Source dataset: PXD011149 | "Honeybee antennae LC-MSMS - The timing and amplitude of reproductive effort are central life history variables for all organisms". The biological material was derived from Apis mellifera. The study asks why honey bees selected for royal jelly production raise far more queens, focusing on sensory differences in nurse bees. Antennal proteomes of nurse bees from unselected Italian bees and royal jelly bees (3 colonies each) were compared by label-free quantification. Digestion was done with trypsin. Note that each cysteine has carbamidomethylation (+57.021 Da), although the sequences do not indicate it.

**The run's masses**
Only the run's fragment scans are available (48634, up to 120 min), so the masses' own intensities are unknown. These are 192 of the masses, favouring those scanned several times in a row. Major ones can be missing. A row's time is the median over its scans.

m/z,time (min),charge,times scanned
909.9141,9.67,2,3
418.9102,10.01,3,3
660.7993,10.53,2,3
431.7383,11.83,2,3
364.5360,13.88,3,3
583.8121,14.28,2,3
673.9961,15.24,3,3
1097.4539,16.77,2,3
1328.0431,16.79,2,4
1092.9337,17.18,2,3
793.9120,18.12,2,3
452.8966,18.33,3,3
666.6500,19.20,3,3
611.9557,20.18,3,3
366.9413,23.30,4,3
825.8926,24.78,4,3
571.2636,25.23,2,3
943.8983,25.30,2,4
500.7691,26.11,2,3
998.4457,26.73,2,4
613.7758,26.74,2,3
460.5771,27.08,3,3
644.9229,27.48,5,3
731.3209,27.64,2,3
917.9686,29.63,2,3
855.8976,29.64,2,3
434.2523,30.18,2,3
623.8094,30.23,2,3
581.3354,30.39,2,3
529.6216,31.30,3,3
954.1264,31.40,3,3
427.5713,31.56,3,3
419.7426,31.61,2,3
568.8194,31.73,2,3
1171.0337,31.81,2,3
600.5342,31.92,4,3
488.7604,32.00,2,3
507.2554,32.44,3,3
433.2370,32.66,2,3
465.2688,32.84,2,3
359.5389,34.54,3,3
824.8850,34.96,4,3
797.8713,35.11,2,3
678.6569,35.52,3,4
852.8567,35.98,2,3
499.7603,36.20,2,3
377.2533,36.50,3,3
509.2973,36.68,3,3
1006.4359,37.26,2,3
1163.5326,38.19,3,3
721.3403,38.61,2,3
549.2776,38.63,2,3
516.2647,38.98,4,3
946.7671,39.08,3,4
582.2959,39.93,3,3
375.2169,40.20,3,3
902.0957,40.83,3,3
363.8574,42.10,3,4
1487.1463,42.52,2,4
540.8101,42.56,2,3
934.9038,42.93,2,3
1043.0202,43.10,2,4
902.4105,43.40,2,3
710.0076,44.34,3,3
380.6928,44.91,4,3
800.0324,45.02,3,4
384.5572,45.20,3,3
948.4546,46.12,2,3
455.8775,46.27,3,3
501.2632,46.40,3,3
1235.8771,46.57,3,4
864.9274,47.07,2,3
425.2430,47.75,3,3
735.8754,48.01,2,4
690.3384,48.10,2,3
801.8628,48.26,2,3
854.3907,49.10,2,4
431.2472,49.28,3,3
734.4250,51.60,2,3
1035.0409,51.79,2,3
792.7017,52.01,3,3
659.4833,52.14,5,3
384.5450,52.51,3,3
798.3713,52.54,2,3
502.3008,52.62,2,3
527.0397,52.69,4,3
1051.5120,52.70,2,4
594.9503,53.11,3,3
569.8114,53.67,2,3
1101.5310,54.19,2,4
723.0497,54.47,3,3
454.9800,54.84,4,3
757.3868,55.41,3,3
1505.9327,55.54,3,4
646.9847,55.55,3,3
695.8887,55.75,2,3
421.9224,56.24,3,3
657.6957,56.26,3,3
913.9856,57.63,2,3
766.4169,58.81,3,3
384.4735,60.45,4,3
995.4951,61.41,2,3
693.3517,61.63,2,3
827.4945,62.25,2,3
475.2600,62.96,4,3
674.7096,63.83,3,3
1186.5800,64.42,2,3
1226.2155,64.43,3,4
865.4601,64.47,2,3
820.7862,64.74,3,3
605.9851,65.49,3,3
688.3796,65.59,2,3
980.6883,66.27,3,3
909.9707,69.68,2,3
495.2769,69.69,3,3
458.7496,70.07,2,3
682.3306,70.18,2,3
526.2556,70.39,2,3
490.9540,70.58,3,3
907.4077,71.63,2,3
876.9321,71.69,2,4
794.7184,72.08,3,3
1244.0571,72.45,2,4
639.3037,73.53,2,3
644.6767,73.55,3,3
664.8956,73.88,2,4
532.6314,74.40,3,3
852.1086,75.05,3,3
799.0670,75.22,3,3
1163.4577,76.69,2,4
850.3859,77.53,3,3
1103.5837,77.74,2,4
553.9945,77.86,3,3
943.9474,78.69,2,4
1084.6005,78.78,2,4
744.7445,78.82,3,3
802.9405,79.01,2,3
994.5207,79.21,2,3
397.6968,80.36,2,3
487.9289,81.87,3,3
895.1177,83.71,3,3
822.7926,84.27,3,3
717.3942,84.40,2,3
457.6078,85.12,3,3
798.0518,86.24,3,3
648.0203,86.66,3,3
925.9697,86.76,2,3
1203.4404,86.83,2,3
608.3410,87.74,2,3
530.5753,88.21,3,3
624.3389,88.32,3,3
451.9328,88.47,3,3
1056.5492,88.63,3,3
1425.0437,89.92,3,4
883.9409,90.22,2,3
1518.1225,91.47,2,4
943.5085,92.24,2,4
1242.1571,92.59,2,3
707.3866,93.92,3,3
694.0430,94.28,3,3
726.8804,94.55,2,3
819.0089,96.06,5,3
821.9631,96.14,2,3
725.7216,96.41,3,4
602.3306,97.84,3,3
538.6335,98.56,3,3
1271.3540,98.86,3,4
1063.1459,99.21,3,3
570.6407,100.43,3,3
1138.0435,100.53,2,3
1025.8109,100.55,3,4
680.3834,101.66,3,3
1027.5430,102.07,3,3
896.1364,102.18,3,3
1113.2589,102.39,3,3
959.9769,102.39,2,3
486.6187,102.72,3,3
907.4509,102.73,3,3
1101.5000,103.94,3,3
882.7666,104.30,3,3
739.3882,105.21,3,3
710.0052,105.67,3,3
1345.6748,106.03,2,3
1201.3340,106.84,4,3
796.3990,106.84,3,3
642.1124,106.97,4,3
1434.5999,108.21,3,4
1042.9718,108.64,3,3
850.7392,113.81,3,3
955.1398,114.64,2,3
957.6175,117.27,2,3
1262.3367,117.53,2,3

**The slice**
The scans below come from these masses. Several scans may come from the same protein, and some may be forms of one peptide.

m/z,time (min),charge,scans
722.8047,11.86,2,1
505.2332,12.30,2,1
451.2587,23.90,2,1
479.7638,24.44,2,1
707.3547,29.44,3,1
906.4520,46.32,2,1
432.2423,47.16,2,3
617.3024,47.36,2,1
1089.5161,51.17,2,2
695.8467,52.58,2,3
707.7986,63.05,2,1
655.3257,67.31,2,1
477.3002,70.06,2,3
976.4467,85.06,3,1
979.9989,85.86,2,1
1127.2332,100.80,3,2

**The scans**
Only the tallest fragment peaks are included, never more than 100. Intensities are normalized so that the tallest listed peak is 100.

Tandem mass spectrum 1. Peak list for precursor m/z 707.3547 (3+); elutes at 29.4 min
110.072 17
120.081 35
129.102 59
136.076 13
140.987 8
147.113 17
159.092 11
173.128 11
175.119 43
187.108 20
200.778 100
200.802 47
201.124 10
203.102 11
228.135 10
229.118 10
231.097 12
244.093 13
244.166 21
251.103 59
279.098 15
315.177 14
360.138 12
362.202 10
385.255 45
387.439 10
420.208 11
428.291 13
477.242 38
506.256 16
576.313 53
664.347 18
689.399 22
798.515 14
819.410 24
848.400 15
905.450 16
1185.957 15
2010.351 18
Annotated peaks: 175.119 y1 +R, 477.242 y4 +QSS, 576.313 y5 +V, 689.399 y6 +L, 231.097 b2 +TE, 360.138 b3 +E, 203.102 a2
Sequence: TEELNKEVASNSELVQSSR - 90%

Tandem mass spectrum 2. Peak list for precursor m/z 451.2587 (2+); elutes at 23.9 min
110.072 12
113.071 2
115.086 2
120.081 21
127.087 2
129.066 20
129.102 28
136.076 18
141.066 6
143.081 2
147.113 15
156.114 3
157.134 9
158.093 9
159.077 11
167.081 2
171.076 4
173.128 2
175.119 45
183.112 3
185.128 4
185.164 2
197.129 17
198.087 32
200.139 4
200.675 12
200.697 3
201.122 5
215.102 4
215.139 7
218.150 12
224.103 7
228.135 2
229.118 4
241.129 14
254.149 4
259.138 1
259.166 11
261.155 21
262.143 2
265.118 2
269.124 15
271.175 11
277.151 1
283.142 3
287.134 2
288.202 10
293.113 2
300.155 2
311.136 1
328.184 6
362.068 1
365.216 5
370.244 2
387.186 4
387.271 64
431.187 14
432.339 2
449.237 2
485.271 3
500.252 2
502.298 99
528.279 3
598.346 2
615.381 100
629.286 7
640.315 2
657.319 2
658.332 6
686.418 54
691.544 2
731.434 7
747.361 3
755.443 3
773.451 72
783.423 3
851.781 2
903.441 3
Annotated peaks: 175.119 y1 +R, 288.202 y2 +L, 387.271 y3 +V, 502.298 y4 +D, 615.381 y5 +I, 686.418 y6 +A, 773.451 y7 +S, 129.066 b2 +GA, 287.134 b4 +SA, 158.093 y1-NH3, 271.175 y2-NH3, 370.244 y3-NH3, 485.271 y4-NH3, 755.443 y7-H2O, 198.087 b3-H2O, 269.124 b4-H2O, 259.138 a4, 141.066 int(AS-H2O), 157.134 int(AI-CO), 159.077 int(AS), 185.128 int(AI), 201.122 int(ID-CO), 215.102 int(DV), 229.118 int(ID), 300.155 int(AID), 328.184 int(IDV), 387.186 int(SAID)
Sequence: GASAIDVLR - 99%

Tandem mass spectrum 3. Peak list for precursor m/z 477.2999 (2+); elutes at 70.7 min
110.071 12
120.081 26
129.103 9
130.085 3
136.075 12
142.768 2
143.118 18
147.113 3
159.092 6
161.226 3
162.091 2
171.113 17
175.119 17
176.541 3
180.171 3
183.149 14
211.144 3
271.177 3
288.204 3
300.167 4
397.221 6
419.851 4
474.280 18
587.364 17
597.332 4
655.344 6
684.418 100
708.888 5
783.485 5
Annotated peaks: 175.119 y1 +R, 288.204 y2 +L, 474.280 y3 +W, 587.364 y4 +L, 684.418 y5 +P, 783.485 y6 +V, 171.113 b2 +GL, 271.177 y2-NH3, 143.118 a2, 183.149 int(PL-CO), 211.144 int(PL), 300.167 int(LW), 397.221 int(PLW), 159.092 Imm-W
Sequence: GLVPLWLR - 99%

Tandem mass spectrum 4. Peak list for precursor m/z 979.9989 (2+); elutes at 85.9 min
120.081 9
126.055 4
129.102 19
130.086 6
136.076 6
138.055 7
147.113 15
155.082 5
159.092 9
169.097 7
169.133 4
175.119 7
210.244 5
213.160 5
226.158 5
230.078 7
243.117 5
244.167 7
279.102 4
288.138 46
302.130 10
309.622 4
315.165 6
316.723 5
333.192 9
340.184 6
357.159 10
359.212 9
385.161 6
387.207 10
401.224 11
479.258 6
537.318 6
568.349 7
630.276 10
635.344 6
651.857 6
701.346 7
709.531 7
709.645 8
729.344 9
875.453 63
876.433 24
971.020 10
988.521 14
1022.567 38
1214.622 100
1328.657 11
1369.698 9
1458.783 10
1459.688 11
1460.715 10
Annotated peaks: 147.113 y1 +K, 875.453 y7, 988.521 y8 +L, 1214.622 y10 +PE, 1328.657 y11 +N, 1459.688 y12 +M, 288.138 b3 +VGM, 387.207 b4 +V, 130.086 y1-NH3, 129.102 a2, 359.212 a4, 213.160 int(VI), 340.184 int(PEL), 357.159 int(PMQ), 401.224 int(GMVI), 630.276 int(PMQCL), 729.344 int(PMQCLV)
Sequence: VGMVIMNPELPMQCLVK - 99%

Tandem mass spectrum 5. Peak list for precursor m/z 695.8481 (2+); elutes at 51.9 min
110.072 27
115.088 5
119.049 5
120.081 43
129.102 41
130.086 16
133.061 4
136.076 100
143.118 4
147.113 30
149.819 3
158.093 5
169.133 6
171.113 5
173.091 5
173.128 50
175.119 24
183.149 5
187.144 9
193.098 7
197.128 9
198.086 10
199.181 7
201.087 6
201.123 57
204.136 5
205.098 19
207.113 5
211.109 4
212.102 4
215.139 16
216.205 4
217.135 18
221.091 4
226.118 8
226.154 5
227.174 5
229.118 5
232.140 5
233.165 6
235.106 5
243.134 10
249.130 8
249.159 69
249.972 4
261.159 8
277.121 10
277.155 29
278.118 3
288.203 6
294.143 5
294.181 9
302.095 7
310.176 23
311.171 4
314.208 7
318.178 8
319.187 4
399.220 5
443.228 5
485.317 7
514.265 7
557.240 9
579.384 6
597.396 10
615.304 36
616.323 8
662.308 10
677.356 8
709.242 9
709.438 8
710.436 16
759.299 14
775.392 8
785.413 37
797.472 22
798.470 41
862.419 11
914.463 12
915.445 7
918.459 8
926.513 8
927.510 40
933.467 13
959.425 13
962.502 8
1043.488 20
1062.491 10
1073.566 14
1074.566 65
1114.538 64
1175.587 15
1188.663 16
Annotated peaks: 147.113 y1 +K, 310.176 y2 +Y, 514.265 y4 +GF, 785.413 y7 +GIT, 914.463 y8 +E, 1114.538 y10 +AE, 277.155 b2 +IY, 129.102 y1-H2O, 130.086 y1-NH3, 249.159 a2, 120.081 Imm-F, 136.076 Imm-Y
Sequence: IYAEEGITGFYK - 99%

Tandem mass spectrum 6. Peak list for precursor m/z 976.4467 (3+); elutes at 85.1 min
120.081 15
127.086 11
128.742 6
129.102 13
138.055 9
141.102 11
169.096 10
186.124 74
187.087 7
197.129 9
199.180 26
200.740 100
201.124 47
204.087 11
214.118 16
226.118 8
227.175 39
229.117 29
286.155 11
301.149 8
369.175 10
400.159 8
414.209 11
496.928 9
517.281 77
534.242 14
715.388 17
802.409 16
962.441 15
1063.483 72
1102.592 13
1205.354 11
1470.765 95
Annotated peaks: 517.281 y4, 715.388 y6 +PT, 802.409 y7 +S, 962.441 y8 +C, 1063.483 y9 +T, 286.155 b2 +VW, 414.209 b3 +Q, 129.102 y1-H2O, 301.149 y5-NH3^2, 120.081 Imm-F
Sequence: VWQGQAFETMEGSVNSLTCSPTPCLK - 90%

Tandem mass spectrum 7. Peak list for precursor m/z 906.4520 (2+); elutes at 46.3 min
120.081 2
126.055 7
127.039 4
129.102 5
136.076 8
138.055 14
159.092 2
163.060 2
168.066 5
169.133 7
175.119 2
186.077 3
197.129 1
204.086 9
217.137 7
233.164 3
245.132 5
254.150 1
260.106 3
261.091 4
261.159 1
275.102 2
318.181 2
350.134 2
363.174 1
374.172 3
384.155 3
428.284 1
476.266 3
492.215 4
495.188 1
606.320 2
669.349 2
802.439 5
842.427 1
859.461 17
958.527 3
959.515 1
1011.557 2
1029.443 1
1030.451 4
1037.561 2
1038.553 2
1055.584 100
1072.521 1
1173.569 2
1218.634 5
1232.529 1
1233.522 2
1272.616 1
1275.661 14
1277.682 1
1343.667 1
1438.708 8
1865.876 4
Annotated peaks: 175.119 y1 +R, 606.320 y5, 802.439 y7 +PV, 859.461 y8 +G, 958.527 y9 +V, 1055.584 y10 +P, 1218.634 y11 +Y, 1275.661 y12 +G, 1438.708 y13 +Y, 245.132 b2 +LM, 374.172 b3 +E, 842.427 y8-NH3, 1037.561 y10-H2O, 1038.553 y10-NH3, 217.137 a2, 169.133 int(PV-CO), 197.129 int(PV), 254.150 int(PVG), 261.091 int(ME), 350.134 int(EYG), 384.155 int(YGY), 136.076 Imm-Y
Sequence: LMEYGYPVGPVTQTTR - 99%

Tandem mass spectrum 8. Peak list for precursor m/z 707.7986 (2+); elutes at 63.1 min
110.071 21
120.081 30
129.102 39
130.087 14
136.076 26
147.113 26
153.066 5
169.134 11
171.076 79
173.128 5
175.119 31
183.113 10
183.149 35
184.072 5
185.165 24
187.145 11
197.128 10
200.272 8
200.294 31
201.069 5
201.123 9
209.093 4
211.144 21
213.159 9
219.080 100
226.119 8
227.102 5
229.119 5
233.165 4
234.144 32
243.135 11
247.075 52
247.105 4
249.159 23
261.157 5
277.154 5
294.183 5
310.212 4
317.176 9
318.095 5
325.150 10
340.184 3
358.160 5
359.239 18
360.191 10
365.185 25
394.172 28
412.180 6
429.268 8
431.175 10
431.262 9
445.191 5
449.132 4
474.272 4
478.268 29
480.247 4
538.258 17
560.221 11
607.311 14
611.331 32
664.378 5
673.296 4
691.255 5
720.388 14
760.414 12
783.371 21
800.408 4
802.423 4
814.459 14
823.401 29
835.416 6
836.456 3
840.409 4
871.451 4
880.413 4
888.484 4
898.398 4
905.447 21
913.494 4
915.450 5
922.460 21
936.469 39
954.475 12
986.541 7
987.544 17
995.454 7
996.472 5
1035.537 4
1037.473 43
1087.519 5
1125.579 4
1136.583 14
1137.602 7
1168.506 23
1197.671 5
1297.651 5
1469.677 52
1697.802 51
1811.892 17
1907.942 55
Annotated peaks: 147.113 y1 +K, 234.144 y2 +S, 365.185 y3 +M, 478.268 y4 +L, 607.311 y5 +E, 720.388 y6 +L, 835.416 y7 +D, 922.460 y8 +S, 1037.473 y9 +D, 1168.506 y10 +M, 247.075 b2 +DM, 129.102 y1-H2O, 130.087 y1-NH3, 219.080 a2, 318.095 int(DSD), 358.160 int(DLE), 431.175 int(DSDL), 445.191 int(SDLE), 449.132 int(MDSD)
Sequence: DMMDSDLELMSK - 99%

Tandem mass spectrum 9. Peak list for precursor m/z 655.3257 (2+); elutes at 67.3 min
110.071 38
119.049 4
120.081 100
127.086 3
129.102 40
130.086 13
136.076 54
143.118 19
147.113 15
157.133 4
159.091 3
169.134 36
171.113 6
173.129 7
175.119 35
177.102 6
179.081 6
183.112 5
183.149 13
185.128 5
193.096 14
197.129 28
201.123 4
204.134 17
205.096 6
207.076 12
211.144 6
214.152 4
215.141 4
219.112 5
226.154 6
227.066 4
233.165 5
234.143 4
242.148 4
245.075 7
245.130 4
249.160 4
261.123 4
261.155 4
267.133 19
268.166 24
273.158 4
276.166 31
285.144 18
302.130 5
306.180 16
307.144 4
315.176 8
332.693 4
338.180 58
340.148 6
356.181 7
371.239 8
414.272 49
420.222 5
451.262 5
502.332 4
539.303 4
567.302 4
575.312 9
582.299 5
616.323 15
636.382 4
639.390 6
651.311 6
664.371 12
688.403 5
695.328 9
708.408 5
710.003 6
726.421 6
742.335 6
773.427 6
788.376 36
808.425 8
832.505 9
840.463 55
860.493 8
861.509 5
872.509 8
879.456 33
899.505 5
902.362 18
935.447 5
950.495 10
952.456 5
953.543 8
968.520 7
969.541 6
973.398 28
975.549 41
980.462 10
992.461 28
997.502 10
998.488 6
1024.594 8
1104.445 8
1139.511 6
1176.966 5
Annotated peaks: 147.113 y1 +K, 204.134 y2 +G, 414.272 y4 +PI, 616.323 y6 +SD, 788.376 y8 +GD, 935.447 y9 +F, 992.461 y10 +G, 171.113 b2 +GI, 129.102 y1-H2O, 130.086 y1-NH3, 143.118 a2, 268.166 int(PIG), 120.081 Imm-F
Sequence: GIFGFGDSDPIGK - 99%

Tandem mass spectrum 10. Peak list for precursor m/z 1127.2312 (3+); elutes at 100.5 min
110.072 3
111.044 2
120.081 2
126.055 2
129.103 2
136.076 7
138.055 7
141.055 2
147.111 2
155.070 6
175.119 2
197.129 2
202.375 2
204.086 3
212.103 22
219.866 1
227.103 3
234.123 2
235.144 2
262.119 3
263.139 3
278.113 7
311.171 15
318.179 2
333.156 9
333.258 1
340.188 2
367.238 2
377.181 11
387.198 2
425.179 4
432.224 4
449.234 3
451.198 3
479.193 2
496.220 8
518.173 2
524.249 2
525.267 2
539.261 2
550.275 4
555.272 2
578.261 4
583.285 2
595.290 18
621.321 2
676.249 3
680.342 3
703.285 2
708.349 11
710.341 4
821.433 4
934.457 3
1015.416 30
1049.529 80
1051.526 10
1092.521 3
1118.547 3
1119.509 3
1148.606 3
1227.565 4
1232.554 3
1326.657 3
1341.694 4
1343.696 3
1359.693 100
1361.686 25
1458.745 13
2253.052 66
Annotated peaks: none made
Sequence: no confident match

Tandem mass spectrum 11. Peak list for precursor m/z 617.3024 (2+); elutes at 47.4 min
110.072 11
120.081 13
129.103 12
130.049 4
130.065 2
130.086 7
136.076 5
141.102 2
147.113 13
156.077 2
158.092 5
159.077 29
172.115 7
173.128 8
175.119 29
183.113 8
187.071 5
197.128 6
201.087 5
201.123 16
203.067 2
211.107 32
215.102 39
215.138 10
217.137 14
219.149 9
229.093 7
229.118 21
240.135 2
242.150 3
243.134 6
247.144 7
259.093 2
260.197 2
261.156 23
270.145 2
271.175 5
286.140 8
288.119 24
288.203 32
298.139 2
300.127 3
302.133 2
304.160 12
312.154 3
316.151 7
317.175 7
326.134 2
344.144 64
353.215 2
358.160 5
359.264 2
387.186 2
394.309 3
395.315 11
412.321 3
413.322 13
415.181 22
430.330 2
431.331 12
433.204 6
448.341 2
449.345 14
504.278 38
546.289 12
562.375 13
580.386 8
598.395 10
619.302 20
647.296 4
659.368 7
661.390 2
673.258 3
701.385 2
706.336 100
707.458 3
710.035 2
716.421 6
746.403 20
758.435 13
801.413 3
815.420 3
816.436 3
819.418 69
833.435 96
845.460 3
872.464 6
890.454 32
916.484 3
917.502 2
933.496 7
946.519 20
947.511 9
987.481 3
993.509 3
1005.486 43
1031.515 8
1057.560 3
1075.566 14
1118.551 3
Annotated peaks: 175.119 y1 +R, 288.203 y2 +L, 504.278 y4 +SE, 619.302 y5 +D, 706.336 y6 +S, 819.418 y7 +L, 890.454 y8 +A, 1005.486 y9 +D, 130.049 b1 +[+42.0106]-S, 229.118 b2 +V, 344.144 b3 +D, 415.181 b4 +A, 158.092 y1-NH3, 271.175 y2-NH3, 801.413 y7-H2O, 987.481 y9-H2O, 211.107 b2-H2O, 326.134 b3-H2O, 201.123 a2, 316.151 a3, 387.186 a4, 159.077 int(DA-CO), 187.071 int(DA), 203.067 int(SD), 215.102 int(VD), 215.138 int(EL-CO), 243.134 int(EL), 286.140 int(VDA)
Sequence: [+42.0106]-SVDALSDSELR - 99%

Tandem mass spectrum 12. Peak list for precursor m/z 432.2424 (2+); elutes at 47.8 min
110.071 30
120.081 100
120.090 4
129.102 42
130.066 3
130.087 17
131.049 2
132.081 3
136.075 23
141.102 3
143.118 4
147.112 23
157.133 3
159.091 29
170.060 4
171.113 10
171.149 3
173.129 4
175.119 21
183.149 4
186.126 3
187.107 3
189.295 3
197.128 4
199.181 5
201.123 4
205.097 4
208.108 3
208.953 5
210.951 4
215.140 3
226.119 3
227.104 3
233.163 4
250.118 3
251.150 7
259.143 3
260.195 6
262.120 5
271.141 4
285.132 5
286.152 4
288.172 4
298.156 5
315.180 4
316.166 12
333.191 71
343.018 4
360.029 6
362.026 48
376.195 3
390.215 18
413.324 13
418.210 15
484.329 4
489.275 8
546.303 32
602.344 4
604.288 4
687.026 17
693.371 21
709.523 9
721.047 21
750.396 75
Annotated peaks: 147.112 y1 +K, 333.191 y2 +W, 546.303 y5 +GGV, 693.371 y6 +F, 750.396 y7 +G, 171.113 b2 +LG, 129.102 y1-H2O, 130.087 y1-NH3, 315.180 y2-H2O, 316.166 y2-NH3, 143.118 a2, 205.097 int(GF), 262.120 int(GFG), 286.152 int(VW), 120.081 Imm-F, 159.091 Imm-W
Sequence: LGFGGVWK - 99%

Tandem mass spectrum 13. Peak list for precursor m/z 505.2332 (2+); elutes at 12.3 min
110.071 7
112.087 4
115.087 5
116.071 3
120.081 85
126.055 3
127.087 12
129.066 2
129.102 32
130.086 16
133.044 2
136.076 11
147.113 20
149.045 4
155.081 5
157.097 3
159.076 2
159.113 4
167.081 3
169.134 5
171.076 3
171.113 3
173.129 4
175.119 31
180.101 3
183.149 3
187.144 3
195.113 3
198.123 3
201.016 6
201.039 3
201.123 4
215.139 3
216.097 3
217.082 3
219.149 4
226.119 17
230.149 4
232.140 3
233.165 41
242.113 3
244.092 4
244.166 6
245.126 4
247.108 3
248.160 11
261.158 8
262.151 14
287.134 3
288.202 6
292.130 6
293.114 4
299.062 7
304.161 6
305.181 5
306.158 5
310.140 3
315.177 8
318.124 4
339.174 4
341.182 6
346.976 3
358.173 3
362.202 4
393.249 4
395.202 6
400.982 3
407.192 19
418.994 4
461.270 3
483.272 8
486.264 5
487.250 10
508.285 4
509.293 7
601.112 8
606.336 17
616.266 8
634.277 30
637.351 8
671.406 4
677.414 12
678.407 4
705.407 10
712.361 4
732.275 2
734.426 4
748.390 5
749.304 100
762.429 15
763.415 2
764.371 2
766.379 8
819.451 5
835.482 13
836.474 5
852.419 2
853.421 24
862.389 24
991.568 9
Annotated peaks: 175.119 y1 +R, 262.151 y2 +S, 634.277 y5 +ENE, 749.304 y6 +D, 862.389 y7 +L, 261.158 b2 +FL, 245.126 y2-NH3, 616.266 y5-H2O, 732.275 y6-NH3, 358.173 b3-H2O, 233.165 a2, 112.087 Imm-R-NH3, 120.081 Imm-F
Sequence: FLDENESR - 98%

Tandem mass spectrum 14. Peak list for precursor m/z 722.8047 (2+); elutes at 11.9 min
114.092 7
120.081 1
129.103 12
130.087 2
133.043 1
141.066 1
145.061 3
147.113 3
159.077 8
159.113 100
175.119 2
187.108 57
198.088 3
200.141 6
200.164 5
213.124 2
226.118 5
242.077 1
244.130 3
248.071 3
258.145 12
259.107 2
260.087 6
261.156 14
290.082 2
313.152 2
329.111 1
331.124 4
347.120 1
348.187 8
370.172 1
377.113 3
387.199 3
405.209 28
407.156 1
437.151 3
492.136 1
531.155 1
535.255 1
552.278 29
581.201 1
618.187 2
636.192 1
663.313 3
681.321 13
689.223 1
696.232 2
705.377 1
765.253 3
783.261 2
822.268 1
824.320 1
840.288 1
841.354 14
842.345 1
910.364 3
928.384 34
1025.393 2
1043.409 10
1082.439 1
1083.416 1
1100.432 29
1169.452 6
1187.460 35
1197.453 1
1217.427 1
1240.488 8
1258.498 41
Annotated peaks: 147.113 y1 +K, 261.156 y2 +N, 348.187 y3 +S, 405.209 y4 +G, 552.278 y5 +F, 681.321 y6 +E, 841.354 y7 +C, 928.384 y8 +S, 1043.409 y9 +D, 1100.432 y10 +G, 1187.460 y11 +S, 1258.498 y12 +A, 187.108 b2 +SV, 258.145 b3 +A, 129.103 y1-H2O, 130.087 y1-NH3, 244.130 y2-NH3, 387.199 y4-H2O, 535.255 y5-NH3, 663.313 y6-H2O, 824.320 y7-NH3, 910.364 y8-H2O, 1025.393 y9-H2O, 1169.452 y11-H2O, 1240.488 y12-H2O, 159.113 a2, 141.066 int(AS-H2O), 145.061 int(SG), 159.077 int(AS), 242.077 int(SGD-H2O), 248.071 int(SC), 260.087 int(SGD), 290.082 int(CE), 331.124 int(ASGD), 347.120 int(SGDS), 377.113 int(SCE), 437.151 int(CEF), 492.136 int(DSCE), 120.081 Imm-F, 133.043 Imm-C(cam)
Sequence: SVASGDSCEFGSNK - 99%

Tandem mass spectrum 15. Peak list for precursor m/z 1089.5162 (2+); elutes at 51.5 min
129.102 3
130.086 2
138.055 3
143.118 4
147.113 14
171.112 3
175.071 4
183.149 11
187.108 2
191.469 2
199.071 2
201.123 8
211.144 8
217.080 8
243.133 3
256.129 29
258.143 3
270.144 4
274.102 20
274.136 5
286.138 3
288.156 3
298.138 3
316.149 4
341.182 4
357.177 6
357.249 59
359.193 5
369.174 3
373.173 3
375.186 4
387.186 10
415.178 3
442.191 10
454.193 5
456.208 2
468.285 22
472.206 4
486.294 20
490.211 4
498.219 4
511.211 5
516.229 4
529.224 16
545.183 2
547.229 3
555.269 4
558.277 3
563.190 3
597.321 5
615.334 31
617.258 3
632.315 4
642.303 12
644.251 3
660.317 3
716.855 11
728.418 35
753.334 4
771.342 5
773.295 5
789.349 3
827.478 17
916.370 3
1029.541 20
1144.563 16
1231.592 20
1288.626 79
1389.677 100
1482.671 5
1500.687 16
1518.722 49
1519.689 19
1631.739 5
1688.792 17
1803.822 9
Annotated peaks: 147.113 y1 +K, 357.249 y3 +PI, 486.294 y4 +E, 615.334 y5 +E, 728.418 y6 +I, 827.478 y7 +V, 1029.541 y9 +SD, 1144.563 y10 +D, 1231.592 y11 +S, 1288.626 y12 +G, 1389.677 y13 +T, 1518.722 y14 +E, 1688.792 y16 +GL, 1803.822 y17 +D, 175.071 b2 +SS, 274.136 b3 +V, 375.186 b4 +T, 490.211 b5 +D, 547.229 b6 +G, 660.317 b7 +L, 789.349 b8 +E, 129.102 y1-H2O, 130.086 y1-NH3, 468.285 y4-H2O, 597.321 y5-H2O, 1500.687 y14-H2O, 256.129 b3-H2O, 357.177 b4-H2O, 472.206 b5-H2O, 529.224 b6-H2O, 642.303 b7-H2O, 771.342 b8-H2O, 143.118 int(GL-CO), 171.112 int(GL), 183.149 int(PI-CO), 187.108 int(SV), 199.071 int(TD-H2O), 201.123 int(VT), 211.144 int(PI), 217.080 int(TD), 243.133 int(LE), 270.144 int(SVT-H2O), 274.102 int(TDG), 286.138 int(DGL), 288.156 int(SVT), 298.138 int(VTD-H2O), 316.149 int(VTD), 373.173 int(VTDG), 387.186 int(TDGL), 415.178 int(DGLE)
Sequence: SSVTDGLETGSDSDVIEEPIK - 99%

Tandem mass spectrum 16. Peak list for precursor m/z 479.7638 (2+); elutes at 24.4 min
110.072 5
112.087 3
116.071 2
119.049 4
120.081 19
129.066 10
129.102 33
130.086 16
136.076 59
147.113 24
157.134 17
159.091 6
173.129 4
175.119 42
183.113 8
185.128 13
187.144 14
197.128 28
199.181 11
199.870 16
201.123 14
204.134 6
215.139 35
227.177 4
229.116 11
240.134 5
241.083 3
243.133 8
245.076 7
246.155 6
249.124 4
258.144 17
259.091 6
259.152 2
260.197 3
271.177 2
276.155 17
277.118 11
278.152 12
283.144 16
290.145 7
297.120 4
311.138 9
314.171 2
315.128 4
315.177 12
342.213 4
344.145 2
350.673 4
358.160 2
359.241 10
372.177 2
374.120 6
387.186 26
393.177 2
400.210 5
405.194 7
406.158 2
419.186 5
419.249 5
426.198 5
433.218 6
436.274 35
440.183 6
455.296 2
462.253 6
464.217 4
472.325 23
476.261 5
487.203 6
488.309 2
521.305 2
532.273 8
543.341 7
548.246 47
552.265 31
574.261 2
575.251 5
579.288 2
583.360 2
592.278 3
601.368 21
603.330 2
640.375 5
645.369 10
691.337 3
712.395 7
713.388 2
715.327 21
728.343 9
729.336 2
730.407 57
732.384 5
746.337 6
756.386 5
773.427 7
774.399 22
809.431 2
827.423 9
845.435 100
Annotated peaks: 175.119 y1 +R, 246.155 y2 +A, 359.241 y3 +L, 472.325 y4 +L, 601.368 y5 +E, 730.407 y6 +E, 845.435 y7 +D, 229.116 b2 +ID, 358.160 b3 +E, 487.203 b4 +E, 342.213 y3-NH3, 455.296 y4-NH3, 583.360 y5-H2O, 712.395 y6-H2O, 713.388 y6-NH3, 827.423 y7-H2O, 201.123 a2, 372.177 int(EEL), 374.120 int(DEE), 112.087 Imm-R-NH3
Sequence: IDEELLAR - 98%

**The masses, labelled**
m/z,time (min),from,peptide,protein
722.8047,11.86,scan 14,SVASGDSCEFGSNK,PiC
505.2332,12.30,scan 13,FLDENESR,LEM domain-containing protein 2 (A0A7M7L9C2)
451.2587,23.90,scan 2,GASAIDVLR,PiC
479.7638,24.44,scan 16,IDEELLAR,"Tryptophan--tRNA ligase, cytoplasmic (A0A7M7GTS4)"
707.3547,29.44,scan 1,TEELNKEVASNSELVQSSR,"KRT16 of Homo sapiens (or a close relative), a contaminant"
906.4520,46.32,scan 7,LMEYGYPVGPVTQTTR,LEM domain-containing protein 2 (A0A7M7L9C2)
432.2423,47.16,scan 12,LGFGGVWK,PiC
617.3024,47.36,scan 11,[+42.0106]-SVDALSDSELR,LEM domain-containing protein 2 (A0A7M7L9C2)
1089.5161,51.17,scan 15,SSVTDGLETGSDSDVIEEPIK,LEM domain-containing protein 2 (A0A7M7L9C2)
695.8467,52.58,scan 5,IYAEEGITGFYK,PiC
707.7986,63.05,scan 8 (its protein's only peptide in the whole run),DMMDSDLELMSK,"GDP-mannose 4,6-dehydratase (A0A7M7LPK4) (rests on one peptide)"
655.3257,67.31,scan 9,GIFGFGDSDPIGK,"Tryptophan--tRNA ligase, cytoplasmic (A0A7M7GTS4)"
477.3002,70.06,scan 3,GLVPLWLR,PiC
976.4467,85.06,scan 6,VWQGQAFETMEGSVNSLTCSPTPCLK,LEM domain-containing protein 2 (A0A7M7L9C2)
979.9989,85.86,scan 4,VGMVIMNPELPMQCLVK,LEM domain-containing protein 2 (A0A7M7L9C2)
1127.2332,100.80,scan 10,unlabelled,-

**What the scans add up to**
- Scans 2, 3, 5, 12 and 14: 5 peptides of Phosphate carrier protein, mitochondrial (PiC, A0A7M7R8K0). These scans cover residues 43-56, 200-219, 289-297 and 299-306 of its 354 residues.
- Scans 4, 6, 7, 11, 13 and 15: 6 peptides of LEM domain-containing protein 2 (LOC724620, A0A7M7L9C2). These scans cover residues 2-12, 15-30, 150-170, 513-529, 629-636 and 676-701 of its 813 residues.
- Scans 9 and 16: 2 peptides of Tryptophan--tRNA ligase, cytoplasmic (LOC727582, A0A7M7GTS4). These scans cover residues 50-57 and 203-215 of its 410 residues.